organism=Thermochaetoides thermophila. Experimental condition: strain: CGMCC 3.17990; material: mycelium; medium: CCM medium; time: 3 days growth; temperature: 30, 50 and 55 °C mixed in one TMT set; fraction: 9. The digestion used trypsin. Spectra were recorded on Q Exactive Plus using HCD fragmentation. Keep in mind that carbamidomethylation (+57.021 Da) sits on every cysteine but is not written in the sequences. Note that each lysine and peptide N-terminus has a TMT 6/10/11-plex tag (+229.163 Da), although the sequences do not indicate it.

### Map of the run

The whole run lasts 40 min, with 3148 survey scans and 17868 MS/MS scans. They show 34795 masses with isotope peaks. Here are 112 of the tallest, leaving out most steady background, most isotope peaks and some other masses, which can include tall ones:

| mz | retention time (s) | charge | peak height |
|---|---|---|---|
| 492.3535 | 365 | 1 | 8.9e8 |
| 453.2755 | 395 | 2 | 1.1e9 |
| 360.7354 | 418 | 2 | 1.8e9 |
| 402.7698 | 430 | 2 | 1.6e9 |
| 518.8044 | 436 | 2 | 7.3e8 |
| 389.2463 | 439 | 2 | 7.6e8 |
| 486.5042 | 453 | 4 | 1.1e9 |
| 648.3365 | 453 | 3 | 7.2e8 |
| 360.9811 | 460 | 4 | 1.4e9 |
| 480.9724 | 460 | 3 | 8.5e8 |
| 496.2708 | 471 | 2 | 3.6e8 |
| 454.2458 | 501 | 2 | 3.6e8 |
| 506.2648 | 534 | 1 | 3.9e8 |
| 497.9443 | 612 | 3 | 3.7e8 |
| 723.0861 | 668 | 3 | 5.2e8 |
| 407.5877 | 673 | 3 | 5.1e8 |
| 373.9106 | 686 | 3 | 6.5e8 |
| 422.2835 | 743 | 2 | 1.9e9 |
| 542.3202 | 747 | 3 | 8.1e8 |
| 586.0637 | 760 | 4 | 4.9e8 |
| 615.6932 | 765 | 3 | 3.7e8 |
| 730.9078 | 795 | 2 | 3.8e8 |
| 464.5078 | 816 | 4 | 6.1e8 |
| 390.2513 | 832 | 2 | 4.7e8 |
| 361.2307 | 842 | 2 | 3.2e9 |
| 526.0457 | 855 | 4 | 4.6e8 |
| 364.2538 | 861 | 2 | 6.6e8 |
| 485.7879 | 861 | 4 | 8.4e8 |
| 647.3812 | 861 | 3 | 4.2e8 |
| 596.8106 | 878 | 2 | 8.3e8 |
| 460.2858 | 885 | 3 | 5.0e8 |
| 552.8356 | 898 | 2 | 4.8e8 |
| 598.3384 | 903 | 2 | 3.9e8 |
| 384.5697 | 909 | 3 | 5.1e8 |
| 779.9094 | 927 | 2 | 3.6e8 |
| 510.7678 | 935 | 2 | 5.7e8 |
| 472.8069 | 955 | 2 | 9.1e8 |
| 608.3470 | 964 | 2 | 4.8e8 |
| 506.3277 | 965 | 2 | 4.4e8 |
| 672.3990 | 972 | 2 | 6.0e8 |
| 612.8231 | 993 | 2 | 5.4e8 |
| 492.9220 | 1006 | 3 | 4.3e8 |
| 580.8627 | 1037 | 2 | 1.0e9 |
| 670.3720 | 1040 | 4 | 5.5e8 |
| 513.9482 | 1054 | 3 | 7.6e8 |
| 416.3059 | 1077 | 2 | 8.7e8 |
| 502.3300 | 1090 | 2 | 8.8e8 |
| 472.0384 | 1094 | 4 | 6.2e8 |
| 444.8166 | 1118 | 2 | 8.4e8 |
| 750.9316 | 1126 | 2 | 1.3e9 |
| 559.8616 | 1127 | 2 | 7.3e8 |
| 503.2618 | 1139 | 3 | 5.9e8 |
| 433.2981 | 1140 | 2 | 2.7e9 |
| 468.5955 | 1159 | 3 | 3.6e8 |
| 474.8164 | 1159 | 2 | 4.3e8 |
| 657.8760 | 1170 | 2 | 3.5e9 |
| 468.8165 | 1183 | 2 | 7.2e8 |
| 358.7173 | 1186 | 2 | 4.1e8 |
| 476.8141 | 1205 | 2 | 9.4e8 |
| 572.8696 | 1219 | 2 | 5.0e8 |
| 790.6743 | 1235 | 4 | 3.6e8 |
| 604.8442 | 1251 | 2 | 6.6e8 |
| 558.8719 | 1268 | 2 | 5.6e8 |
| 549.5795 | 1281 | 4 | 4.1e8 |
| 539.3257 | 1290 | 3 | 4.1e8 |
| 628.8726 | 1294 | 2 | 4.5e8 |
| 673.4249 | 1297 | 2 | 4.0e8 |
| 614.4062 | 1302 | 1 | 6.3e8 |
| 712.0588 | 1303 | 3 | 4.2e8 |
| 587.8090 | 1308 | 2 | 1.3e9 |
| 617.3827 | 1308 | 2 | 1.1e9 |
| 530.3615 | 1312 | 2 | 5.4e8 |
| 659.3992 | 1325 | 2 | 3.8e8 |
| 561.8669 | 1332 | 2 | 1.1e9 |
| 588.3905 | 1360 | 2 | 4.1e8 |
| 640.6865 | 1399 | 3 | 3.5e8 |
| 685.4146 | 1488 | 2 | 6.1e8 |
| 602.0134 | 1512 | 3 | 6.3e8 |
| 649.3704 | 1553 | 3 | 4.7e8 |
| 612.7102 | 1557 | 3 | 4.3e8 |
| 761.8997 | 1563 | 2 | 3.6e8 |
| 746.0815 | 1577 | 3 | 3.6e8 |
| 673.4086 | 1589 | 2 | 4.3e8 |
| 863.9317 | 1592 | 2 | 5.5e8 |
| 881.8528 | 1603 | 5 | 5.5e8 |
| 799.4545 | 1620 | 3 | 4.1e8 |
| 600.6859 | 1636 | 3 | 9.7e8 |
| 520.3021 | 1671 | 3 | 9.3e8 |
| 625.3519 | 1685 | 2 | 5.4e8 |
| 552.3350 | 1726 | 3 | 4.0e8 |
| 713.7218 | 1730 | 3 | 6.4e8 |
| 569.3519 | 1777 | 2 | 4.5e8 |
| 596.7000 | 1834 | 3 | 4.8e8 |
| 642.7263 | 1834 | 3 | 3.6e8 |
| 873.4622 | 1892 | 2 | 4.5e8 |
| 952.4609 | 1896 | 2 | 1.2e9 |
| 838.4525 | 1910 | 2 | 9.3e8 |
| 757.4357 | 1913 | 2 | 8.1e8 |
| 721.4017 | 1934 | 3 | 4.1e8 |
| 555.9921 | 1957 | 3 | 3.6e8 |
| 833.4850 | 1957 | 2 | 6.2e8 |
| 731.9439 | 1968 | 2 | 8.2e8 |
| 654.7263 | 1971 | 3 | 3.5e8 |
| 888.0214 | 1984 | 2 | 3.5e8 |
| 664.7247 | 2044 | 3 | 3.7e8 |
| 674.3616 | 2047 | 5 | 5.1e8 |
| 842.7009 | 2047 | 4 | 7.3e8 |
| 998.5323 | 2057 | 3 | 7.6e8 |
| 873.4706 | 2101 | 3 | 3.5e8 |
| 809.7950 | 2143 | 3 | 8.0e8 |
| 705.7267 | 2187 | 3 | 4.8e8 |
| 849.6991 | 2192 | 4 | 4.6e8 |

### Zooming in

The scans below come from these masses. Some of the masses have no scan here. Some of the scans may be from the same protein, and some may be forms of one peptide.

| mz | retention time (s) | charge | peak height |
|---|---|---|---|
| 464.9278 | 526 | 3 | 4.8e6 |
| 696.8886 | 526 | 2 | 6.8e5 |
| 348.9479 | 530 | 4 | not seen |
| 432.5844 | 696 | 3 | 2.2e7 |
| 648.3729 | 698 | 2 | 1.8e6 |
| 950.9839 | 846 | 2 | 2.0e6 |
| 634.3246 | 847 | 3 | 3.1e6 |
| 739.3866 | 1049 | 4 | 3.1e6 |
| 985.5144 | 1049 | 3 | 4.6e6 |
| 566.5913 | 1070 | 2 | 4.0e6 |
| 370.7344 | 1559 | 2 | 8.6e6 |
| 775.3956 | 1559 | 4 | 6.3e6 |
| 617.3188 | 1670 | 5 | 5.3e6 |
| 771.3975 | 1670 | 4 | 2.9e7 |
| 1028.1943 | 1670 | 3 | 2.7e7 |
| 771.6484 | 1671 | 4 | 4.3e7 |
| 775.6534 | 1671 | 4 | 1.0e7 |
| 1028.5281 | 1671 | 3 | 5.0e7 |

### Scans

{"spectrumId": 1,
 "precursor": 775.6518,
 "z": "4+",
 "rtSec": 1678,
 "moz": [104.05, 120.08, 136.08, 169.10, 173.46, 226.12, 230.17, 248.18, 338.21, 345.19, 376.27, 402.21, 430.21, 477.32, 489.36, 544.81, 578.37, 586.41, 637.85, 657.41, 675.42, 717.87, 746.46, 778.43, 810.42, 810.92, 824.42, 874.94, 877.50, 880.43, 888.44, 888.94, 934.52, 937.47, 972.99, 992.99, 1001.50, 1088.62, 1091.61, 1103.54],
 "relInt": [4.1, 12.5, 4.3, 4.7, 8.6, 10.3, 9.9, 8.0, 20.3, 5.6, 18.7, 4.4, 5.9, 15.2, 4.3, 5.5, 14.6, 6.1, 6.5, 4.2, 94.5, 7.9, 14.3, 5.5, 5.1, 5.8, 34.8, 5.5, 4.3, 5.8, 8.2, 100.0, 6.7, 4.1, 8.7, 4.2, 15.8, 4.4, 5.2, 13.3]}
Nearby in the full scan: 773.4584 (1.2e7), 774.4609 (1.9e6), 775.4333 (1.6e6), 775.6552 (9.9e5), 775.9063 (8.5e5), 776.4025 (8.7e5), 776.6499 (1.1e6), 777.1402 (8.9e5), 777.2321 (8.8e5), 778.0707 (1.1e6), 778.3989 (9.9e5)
Match: KEWGEWCNVEPAGFGM[Oxidation]APTTK at M+1
Match confidence: 90%
Protein: Glucanase (CTHT_0042000, G0SAE6, Chaetomium thermophilum)
Fragment ions:
immonium M	104.05
immonium F	120.08
int. PA	169.10
int. PAG	226.12
tag ion	230.17
y(4)²⁺	338.21
y(1)	376.27
int. PAGFG	430.21
y(2)	477.32
b(5)²⁺	544.81
y(3)	578.37
b(6)²⁺	637.85
y(4)-H2O	657.41
y(4)	675.42
b(7)²⁺	717.87
y(5)	746.46
b(9)²⁺	824.42
b(10)-NH3²⁺	880.43
b(10)²⁺	888.94
b(11)²⁺	937.47
b(12)²⁺	972.99
b(13)-NH3²⁺	992.99
b(13)²⁺	1001.50
b(5)	1088.62
b(15)²⁺	1103.54

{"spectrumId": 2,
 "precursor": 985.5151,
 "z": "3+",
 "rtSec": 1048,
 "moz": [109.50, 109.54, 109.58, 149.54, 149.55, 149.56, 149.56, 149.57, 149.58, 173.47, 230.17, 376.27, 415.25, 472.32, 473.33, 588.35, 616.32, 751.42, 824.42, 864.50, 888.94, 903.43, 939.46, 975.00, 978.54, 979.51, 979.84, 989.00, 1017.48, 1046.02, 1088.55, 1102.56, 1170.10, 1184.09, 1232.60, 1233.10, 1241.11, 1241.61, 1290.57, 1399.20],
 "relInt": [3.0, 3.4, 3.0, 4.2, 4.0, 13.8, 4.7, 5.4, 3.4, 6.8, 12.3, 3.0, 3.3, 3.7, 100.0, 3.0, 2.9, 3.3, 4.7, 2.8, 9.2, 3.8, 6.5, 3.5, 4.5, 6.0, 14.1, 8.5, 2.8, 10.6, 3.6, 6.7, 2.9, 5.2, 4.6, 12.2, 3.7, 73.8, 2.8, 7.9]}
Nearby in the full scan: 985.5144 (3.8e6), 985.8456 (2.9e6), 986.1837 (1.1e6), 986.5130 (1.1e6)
Match: GQSNSAENSGEKETVNLYDPK
Match confidence: 99%
Protein: Sphingolipid delta(4)-desaturase (CTHT_0063770, G0SEH5, Chaetomium thermophilum)
Fragment ions:
tag ion	230.17
y(1)	376.27
b(2)	415.25
y(2)	473.33
y(3)	588.35
b(4)	616.32
y(4)	751.42
b(12)²⁺	824.42
y(5)	864.50
b(13)²⁺	888.94
b(7)	903.43
b(14)²⁺	939.46
y(6)	978.54
parent-H2O³⁺	979.51
parent-NH3³⁺	979.84
b(15)²⁺	989.00
b(8)	1017.48
b(16)²⁺	1046.02
b(17)²⁺	1102.56
y(17)²⁺	1170.10
b(18)²⁺	1184.09
b(19)-H2O²⁺	1232.60
b(19)-NH3²⁺	1233.10
b(19)²⁺	1241.61
b(11)	1290.57

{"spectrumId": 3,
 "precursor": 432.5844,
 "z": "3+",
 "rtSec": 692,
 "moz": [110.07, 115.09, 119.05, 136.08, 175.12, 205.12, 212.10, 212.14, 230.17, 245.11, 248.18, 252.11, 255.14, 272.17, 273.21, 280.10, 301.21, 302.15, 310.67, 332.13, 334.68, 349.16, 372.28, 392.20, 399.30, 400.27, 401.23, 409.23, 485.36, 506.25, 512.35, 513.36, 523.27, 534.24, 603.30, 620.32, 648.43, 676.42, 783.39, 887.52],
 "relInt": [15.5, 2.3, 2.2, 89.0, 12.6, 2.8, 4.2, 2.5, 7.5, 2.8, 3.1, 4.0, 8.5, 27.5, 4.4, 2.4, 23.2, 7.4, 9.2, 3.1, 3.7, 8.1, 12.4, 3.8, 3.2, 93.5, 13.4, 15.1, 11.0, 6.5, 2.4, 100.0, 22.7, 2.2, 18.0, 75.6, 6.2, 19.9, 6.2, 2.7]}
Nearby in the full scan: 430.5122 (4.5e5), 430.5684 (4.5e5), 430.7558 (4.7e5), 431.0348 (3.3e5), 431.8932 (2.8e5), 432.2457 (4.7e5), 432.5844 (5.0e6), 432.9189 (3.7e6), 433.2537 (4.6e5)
Match: AVLYPNHPR
Match confidence: 99%
Protein: Carboxylic ester hydrolase (CTHT_0002330, G0RZB1, Chaetomium thermophilum)
Fragment ions:
immonium H	110.07
immonium Y	136.08
y(1)	175.12
y(3)²⁺	205.12
int. PN	212.10
tag ion	230.17
int. NH	252.11
y(2)-NH3	255.14
y(2)	272.17
a(1)	273.21
b(1)	301.21
y(5)-NH3²⁺	302.15
y(5)²⁺	310.67
int. PNH	349.16
a(2)	372.28
b(2)	400.27
y(3)	409.23
a(3)	485.36
y(4)-NH3	506.25
b(3)	513.36
y(4)	523.27
y(5)-NH3	603.30
y(5)	620.32
a(4)	648.43
b(4)	676.42
y(6)	783.39
b(6)	887.52

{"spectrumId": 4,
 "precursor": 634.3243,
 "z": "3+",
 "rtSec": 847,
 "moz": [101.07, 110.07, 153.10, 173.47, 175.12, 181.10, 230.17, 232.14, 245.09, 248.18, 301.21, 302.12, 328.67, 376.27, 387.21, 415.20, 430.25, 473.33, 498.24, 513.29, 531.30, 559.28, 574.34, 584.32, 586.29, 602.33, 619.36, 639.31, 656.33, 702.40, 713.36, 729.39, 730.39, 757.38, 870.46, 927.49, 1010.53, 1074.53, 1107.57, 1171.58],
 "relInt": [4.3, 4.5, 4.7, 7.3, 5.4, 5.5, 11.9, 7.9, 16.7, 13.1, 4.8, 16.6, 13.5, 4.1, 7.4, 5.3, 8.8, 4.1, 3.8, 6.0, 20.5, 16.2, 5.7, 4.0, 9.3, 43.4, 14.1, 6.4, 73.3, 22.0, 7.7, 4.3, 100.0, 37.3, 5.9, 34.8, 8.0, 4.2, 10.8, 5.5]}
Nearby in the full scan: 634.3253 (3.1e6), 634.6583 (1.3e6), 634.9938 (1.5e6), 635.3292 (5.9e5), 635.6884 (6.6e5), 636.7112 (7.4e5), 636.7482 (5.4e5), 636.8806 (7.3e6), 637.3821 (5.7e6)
Match: AETAQPM[Oxidation]GLTPPTEGR
Match confidence: 99%
Protein: Peptide hydrolase (CTHT_0037000, G0S7N9, Chaetomium thermophilum)
Fragment ions:
immonium Q	101.07
y(1)	175.12
y(3)²⁺	181.10
tag ion	230.17
y(2)	232.14
int. PM[Oxidation]	245.09
b(1)	301.21
int. PM[Oxidation]G	302.12
y(6)²⁺	328.67
int. PM[Oxidation]GL	415.20
b(2)	430.25
b(3)-H2O	513.29
b(3)	531.30
y(5)	559.28
a(4)	574.34
b(4)-H2O	584.32
y(11)²⁺	586.29
b(4)	602.33
y(6)-NH3	639.31
y(6)	656.33
a(5)	702.40
b(5)	730.39
y(7)	757.38
y(8)	870.46
y(9)	927.49
y(10)-CH4SO	1010.53
y(10)	1074.53
y(11)-CH4SO	1107.57
y(11)	1171.58

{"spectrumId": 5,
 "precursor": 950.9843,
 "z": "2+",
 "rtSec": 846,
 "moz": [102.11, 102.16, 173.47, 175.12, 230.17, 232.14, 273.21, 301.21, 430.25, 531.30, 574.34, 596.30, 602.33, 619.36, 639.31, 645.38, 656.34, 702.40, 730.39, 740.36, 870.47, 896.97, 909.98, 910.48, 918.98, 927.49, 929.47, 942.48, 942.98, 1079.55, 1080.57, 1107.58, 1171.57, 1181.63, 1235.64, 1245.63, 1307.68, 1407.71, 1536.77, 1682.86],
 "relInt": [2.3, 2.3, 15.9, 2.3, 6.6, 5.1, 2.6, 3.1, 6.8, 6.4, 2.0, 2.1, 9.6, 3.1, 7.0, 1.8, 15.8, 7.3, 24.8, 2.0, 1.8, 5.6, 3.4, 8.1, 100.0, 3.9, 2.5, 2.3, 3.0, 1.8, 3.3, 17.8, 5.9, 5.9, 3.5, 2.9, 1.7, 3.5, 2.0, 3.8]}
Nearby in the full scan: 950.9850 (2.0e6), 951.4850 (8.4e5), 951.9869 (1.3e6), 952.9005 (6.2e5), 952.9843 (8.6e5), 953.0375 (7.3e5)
The same neutral mass as scan 4, at another charge and at about the same time. The peaks in common include that scan's b(4), b(5), y(1), y(2), y(6), y(8), y(9) and y(11).
Match: AETAQPM[Oxidation]GLTPPTEGR
Match confidence: 99%
Protein: Peptide hydrolase (CTHT_0037000, G0S7N9, Chaetomium thermophilum)
Fragment ions:
y(1)	175.12
tag ion	230.17
y(2)	232.14
a(1)	273.21
b(1)	301.21
b(2)	430.25
b(3)	531.30
a(4)	574.34
b(4)	602.33
y(6)-NH3	639.31
y(6)	656.34
a(5)	702.40
b(5)	730.39
y(7)-NH3	740.36
y(8)	870.47
b(7)-CH4SO	910.48
parent-CH4SO²⁺	918.98
y(9)	927.49
parent-NH3²⁺	942.48
parent-NH3²⁺+i	942.98
y(11)-CH4SO	1107.58
y(11)	1171.57
b(10)-CH4SO	1181.63
y(12)-CH4SO	1235.64
b(10)	1245.63
y(14)-CH4SO	1407.71
y(15)-CH4SO	1536.77

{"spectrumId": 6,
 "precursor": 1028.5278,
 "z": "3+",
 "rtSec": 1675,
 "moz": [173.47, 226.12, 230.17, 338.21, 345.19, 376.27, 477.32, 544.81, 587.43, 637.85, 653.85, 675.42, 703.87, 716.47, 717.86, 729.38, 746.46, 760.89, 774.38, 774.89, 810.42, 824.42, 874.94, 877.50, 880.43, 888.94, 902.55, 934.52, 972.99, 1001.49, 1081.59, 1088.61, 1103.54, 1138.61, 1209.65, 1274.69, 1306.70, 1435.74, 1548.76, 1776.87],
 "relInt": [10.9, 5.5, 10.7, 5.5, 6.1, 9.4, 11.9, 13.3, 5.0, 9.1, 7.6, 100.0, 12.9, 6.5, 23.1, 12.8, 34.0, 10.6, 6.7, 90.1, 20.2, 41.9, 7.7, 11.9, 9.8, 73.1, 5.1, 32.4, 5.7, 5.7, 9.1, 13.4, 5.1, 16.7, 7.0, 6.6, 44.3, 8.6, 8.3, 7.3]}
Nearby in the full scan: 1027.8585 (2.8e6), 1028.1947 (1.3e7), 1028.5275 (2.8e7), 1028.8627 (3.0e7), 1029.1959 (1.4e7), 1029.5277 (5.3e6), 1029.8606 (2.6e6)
Match: KEWGEWCNVEPAGFGMAPTTK at M+1
Match confidence: 99%
Protein: Glucanase (CTHT_0042000, G0SAE6, Chaetomium thermophilum)
Fragment ions:
int. PAG	226.12
tag ion	230.17
y(4)²⁺	338.21
y(1)	376.27
y(2)	477.32
b(5)²⁺	544.81
b(1)	587.43
b(6)²⁺	637.85
y(11)²⁺	653.85
y(4)	675.42
b(2)	716.47
b(7)²⁺	717.86
y(5)	746.46
b(8)²⁺	774.89
b(9)²⁺	824.42
y(6)	877.50
b(10)-NH3²⁺	880.43
b(10)²⁺	888.94
b(3)	902.55
y(7)	934.52
b(12)²⁺	972.99
b(13)²⁺	1001.49
y(8)	1081.59
b(5)	1088.61
b(15)²⁺	1103.54
y(9)	1138.61
y(10)	1209.65
b(6)	1274.69
y(11)	1306.70
y(12)	1435.74
b(8)	1548.76
b(10)	1776.87

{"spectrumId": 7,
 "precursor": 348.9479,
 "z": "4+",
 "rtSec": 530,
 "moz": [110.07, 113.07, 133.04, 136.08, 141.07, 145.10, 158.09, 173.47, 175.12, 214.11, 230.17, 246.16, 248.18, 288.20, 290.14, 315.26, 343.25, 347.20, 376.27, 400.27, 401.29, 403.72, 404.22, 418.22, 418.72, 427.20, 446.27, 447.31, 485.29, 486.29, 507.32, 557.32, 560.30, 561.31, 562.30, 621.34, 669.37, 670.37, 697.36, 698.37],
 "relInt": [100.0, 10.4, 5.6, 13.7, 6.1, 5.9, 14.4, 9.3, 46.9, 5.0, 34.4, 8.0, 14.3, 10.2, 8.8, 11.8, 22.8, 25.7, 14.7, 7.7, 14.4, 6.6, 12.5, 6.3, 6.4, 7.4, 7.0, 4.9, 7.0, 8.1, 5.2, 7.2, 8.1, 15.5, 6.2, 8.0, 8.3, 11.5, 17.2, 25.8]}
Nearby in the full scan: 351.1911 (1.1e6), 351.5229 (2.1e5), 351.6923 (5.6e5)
Match: LGCHHLVTAR
Match confidence: 99%
Protein: Putative antiviral protein (CTHT_0001720, G0RZ51, Chaetomium thermophilum)
Fragment ions:
immonium H	110.07
immonium C(cam)	133.04
y(1)-NH3	158.09
y(1)	175.12
tag ion	230.17
y(2)	246.16
a(1)	315.26
b(1)	343.25
y(3)	347.20
b(2)	400.27
y(4)	446.27
b(3)	560.30
a(4)	669.37
b(4)	697.36

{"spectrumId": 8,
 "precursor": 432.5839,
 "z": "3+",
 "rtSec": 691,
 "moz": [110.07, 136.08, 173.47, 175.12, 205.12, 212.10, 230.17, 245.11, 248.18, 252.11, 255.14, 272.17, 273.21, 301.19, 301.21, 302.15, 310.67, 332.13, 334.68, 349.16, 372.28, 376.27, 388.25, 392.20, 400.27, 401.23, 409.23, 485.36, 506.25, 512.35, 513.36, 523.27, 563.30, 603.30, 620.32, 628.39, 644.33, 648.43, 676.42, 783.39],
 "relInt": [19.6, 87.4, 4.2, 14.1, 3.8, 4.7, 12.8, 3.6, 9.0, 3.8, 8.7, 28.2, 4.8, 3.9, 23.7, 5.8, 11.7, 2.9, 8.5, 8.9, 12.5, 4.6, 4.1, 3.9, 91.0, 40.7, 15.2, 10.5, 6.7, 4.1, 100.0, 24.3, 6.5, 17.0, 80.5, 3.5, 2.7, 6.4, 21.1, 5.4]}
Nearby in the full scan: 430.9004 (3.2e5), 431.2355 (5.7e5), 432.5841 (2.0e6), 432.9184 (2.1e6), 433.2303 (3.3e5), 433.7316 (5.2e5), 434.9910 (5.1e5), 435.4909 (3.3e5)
Same precursor as scan 3 and at about the same time. Recurring here: scan 3's y(1), y(2), y(3), y(3)²⁺, y(4), y(5), y(5)²⁺ and y(6).
Match: AVLYPNHPR
Match confidence: 99%
Protein: Carboxylic ester hydrolase (CTHT_0002330, G0RZB1, Chaetomium thermophilum)
Fragment ions:
immonium H	110.07
immonium Y	136.08
y(1)	175.12
y(3)²⁺	205.12
int. PN	212.10
tag ion	230.17
int. NH	252.11
y(2)-NH3	255.14
y(2)	272.17
a(1)	273.21
b(1)	301.21
y(5)-NH3²⁺	302.15
y(5)²⁺	310.67
int. PNH	349.16
a(2)	372.28
b(2)	400.27
y(3)	409.23
a(3)	485.36
y(4)-NH3	506.25
b(3)	513.36
y(4)	523.27
y(5)-NH3	603.30
y(5)	620.32
a(4)	648.43
b(4)	676.42
y(6)	783.39

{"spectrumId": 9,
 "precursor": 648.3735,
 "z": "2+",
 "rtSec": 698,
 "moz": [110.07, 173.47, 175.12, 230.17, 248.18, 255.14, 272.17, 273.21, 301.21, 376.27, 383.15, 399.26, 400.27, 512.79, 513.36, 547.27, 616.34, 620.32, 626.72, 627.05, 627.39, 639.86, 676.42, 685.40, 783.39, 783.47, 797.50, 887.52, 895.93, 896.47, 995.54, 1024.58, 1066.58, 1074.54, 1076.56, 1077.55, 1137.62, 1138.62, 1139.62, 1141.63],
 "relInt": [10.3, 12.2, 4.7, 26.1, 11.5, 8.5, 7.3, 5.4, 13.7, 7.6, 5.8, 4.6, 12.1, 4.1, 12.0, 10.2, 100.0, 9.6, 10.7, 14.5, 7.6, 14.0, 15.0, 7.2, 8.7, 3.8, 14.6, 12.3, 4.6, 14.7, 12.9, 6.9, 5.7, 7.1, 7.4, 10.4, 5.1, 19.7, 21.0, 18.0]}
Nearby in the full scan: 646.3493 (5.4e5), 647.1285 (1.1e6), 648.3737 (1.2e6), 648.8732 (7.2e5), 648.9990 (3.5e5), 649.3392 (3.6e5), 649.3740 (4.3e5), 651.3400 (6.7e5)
The same neutral mass as scan 3, at another charge and at about the same time. Shared peaks include that scan's b(2), b(3), b(4), b(6), y(1), y(2), y(5) and y(6).
Match: AVLYPNHPR
Match confidence: 99%
Protein: Carboxylic ester hydrolase (CTHT_0002330, G0RZB1, Chaetomium thermophilum)
Fragment ions:
immonium H	110.07
y(1)	175.12
tag ion	230.17
y(2)-NH3	255.14
y(2)	272.17
a(1)	273.21
b(1)	301.21
b(2)	400.27
b(7)²⁺	512.79
b(3)	513.36
y(5)	620.32
parent-NH3²⁺	639.86
b(4)	676.42
y(6)	783.39
b(6)	887.52
y(7)	896.47
y(8)	995.54
b(7)	1024.58

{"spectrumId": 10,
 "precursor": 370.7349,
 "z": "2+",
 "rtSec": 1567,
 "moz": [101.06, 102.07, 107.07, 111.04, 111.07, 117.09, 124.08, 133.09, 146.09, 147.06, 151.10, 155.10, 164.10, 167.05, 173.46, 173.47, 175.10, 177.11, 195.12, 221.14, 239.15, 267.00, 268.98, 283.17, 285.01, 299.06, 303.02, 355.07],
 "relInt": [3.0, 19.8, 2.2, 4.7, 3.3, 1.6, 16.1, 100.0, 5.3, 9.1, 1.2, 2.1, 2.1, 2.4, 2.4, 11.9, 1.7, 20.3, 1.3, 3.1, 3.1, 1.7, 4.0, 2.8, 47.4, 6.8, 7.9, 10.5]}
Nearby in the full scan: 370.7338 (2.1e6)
Match: unknown

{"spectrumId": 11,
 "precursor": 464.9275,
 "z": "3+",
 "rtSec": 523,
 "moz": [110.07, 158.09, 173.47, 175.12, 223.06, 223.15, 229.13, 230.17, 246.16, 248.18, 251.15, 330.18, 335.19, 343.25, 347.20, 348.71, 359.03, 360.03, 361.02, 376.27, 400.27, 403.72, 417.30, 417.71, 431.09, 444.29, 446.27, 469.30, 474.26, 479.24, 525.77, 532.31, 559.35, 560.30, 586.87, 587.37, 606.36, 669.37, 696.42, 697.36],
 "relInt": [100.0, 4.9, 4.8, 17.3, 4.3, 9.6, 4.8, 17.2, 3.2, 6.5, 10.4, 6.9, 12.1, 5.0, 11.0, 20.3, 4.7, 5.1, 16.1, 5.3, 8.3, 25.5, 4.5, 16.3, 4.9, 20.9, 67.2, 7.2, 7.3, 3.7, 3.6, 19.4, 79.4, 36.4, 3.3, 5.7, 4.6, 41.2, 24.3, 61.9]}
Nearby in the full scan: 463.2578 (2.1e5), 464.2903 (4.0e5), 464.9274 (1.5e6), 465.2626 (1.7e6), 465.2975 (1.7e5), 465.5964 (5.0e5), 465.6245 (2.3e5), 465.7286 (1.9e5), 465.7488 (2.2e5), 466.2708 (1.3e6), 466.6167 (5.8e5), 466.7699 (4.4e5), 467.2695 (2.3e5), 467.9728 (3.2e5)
The same neutral mass as scan 7, in a different charge state and at about the same time. Recurring here: scan 7's b(1), b(2), b(3), b(4), y(1), y(2), y(3) and y(4).
Match: LGCHHLVTAR
Match confidence: 99%
Protein: Putative antiviral protein (CTHT_0001720, G0RZ51, Chaetomium thermophilum)
Fragment ions:
immonium H	110.07
y(1)-NH3	158.09
y(1)	175.12
int. HL-CO	223.15
y(2)-NH3	229.13
tag ion	230.17
y(2)	246.16
int. HL	251.15
y(3)-NH3	330.18
b(1)	343.25
y(3)	347.20
y(6)²⁺	348.71
b(2)	400.27
b(5)²⁺	417.71
y(4)	446.27
b(6)²⁺	474.26
y(9)²⁺	525.77
a(3)	532.31
y(5)	559.35
b(3)	560.30
a(4)	669.37
y(6)	696.42
b(4)	697.36

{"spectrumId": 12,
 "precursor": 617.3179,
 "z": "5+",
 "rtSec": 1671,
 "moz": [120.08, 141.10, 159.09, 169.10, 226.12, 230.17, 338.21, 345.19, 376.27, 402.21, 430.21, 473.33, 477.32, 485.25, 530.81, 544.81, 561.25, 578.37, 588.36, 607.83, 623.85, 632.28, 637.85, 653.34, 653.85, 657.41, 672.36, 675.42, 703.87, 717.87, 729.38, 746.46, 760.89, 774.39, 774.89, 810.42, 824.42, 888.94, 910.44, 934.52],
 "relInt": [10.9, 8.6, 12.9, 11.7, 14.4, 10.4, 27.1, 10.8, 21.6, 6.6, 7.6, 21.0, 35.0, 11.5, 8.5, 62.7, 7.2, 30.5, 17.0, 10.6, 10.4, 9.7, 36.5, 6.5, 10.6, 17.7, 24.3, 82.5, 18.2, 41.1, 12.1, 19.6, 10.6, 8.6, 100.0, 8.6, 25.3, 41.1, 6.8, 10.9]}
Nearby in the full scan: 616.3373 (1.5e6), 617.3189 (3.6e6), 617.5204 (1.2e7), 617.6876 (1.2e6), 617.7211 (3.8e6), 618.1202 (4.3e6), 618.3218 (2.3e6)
Match: KEWGEWCNVEPAGFGMAPTTK
Match confidence: 99%
Protein: Glucanase (CTHT_0042000, G0SAE6, Chaetomium thermophilum)
Fragment ions:
immonium F	120.08
int. PA-CO	141.10
immonium W	159.09
int. PA	169.10
int. PAG	226.12
tag ion	230.17
y(4)²⁺	338.21
y(1)	376.27
int. PAGFG	430.21
y(2)	477.32
b(5)²⁺	544.81
int. PAGFGM	561.25
y(3)	578.37
b(6)²⁺	637.85
y(11)²⁺	653.85
y(4)-H2O	657.41
y(4)	675.42
b(7)²⁺	717.87
y(5)	746.46
b(8)²⁺	774.89
b(9)²⁺	824.42
b(10)²⁺	888.94
y(7)	934.52

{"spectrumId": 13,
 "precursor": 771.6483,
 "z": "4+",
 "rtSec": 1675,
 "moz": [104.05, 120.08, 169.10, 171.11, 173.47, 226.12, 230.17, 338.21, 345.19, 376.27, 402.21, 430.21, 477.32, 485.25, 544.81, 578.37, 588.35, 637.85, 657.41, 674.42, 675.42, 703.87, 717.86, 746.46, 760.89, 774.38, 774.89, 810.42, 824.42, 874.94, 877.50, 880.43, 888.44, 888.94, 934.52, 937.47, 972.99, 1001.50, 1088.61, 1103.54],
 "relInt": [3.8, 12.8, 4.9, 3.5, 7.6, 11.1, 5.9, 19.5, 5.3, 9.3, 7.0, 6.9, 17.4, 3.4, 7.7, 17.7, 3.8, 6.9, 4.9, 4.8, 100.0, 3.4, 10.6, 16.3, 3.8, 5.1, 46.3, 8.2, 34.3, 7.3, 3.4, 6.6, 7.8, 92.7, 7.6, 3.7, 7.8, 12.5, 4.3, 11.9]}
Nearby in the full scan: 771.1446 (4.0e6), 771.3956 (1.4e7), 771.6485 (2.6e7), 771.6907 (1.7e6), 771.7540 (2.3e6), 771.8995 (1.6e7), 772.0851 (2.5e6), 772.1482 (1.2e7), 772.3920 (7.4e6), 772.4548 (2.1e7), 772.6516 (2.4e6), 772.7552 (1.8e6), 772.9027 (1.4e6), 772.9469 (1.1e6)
Match: KEWGEWCNVEPAGFGMAPTTK at M+1
Match confidence: 99%
Protein: Glucanase (CTHT_0042000, G0SAE6, Chaetomium thermophilum)
Fragment ions:
immonium M	104.05
immonium F	120.08
int. PA	169.10
int. PAG	226.12
tag ion	230.17
y(4)²⁺	338.21
y(1)	376.27
int. PAGFG	430.21
y(2)	477.32
b(5)²⁺	544.81
y(3)	578.37
b(6)²⁺	637.85
y(4)-H2O	657.41
y(4)	675.42
b(7)²⁺	717.86
y(5)	746.46
b(8)²⁺	774.89
b(9)²⁺	824.42
y(6)	877.50
b(10)-NH3²⁺	880.43
b(10)²⁺	888.94
y(7)	934.52
b(11)²⁺	937.47
b(12)²⁺	972.99
b(13)²⁺	1001.50
b(5)	1088.61
b(15)²⁺	1103.54

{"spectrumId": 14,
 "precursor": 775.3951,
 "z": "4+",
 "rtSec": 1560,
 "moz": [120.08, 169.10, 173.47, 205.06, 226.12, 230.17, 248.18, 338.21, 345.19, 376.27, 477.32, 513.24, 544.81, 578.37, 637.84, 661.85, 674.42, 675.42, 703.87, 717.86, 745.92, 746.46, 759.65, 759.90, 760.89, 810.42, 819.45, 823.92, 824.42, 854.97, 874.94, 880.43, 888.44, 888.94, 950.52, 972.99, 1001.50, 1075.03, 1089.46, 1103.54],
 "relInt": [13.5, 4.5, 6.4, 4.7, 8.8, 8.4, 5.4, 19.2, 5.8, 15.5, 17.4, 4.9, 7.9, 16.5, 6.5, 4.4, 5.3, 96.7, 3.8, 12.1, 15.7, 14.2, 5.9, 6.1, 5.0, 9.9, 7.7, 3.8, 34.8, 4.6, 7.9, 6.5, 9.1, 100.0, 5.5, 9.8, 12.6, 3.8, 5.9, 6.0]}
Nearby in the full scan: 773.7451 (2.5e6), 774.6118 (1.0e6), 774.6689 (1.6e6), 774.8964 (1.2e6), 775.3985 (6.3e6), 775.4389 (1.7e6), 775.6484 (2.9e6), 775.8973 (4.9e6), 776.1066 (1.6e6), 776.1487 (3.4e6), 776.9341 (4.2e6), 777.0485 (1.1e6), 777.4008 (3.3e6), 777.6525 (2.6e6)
Against scan 12, this peptide measures about 16.00 Da heavier. Recurring here: scan 12's b(9)²⁺, b(10)²⁺, y(1), y(2), y(3), y(4), y(4)²⁺ and y(5). Shifted by that mass, divided by the ion's charge: scan 12's y(7) to 950.52, y(11)²⁺ to 661.85.
Match: KEWGEWCNVEPAGFGM[Oxidation]APTTK
Match confidence: 99%
Protein: Glucanase (CTHT_0042000, G0SAE6, Chaetomium thermophilum)
Fragment ions:
immonium F	120.08
int. PA	169.10
int. GM[Oxidation]	205.06
int. PAG	226.12
tag ion	230.17
y(4)²⁺	338.21
y(1)	376.27
y(2)	477.32
b(5)²⁺	544.81
y(3)	578.37
y(11)²⁺	661.85
y(4)	675.42
b(7)²⁺	717.86
y(5)	746.46
y(14)-H2O²⁺	823.92
b(9)²⁺	824.42
b(10)-NH3²⁺	880.43
b(10)²⁺	888.94
y(7)	950.52
b(12)²⁺	972.99
b(13)²⁺	1001.50
b(14)²⁺	1075.03
b(15)²⁺	1103.54

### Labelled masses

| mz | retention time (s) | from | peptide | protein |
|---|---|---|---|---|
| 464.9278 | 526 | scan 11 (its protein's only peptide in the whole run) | LGCHHLVTAR | Putative antiviral protein (G0RZ51) (rests on one peptide) |
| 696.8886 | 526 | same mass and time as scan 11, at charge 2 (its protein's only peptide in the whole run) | LGCHHLVTAR | Putative antiviral protein (G0RZ51) (rests on one peptide) |
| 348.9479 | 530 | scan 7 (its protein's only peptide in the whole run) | LGCHHLVTAR | Putative antiviral protein (G0RZ51) (rests on one peptide) |
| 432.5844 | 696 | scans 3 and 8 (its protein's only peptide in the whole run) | AVLYPNHPR | Carboxylic ester hydrolase (G0RZB1) (rests on one peptide) |
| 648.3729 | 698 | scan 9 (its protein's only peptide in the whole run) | AVLYPNHPR | Carboxylic ester hydrolase (G0RZB1) (rests on one peptide) |
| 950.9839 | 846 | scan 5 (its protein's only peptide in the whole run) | AETAQPM[Oxidation]GLTPPTEGR | Peptide hydrolase (G0S7N9) (rests on one peptide) |
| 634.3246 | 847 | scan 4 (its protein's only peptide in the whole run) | AETAQPM[Oxidation]GLTPPTEGR | Peptide hydrolase (G0S7N9) (rests on one peptide) |
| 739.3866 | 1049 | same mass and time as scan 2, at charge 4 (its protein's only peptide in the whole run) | GQSNSAENSGEKETVNLYDPK | Sphingolipid delta(4)-desaturase (G0SEH5) (rests on one peptide) |
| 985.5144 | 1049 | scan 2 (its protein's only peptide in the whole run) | GQSNSAENSGEKETVNLYDPK | Sphingolipid delta(4)-desaturase (G0SEH5) (rests on one peptide) |
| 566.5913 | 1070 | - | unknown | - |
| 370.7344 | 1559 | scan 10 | unknown | - |
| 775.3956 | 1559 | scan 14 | KEWGEWCNVEPAGFGM[Oxidation]APTTK | Glucanase (G0SAE6) |
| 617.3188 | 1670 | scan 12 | KEWGEWCNVEPAGFGMAPTTK | Glucanase (G0SAE6) |
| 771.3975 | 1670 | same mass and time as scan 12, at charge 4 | KEWGEWCNVEPAGFGMAPTTK | Glucanase (G0SAE6) |
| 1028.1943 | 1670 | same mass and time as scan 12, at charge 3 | KEWGEWCNVEPAGFGMAPTTK | Glucanase (G0SAE6) |
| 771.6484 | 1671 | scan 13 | KEWGEWCNVEPAGFGMAPTTK at M+1 | Glucanase (G0SAE6) |
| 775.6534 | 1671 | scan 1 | KEWGEWCNVEPAGFGM[Oxidation]APTTK at M+1 | Glucanase (G0SAE6) |
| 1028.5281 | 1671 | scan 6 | KEWGEWCNVEPAGFGMAPTTK at M+1 | Glucanase (G0SAE6) |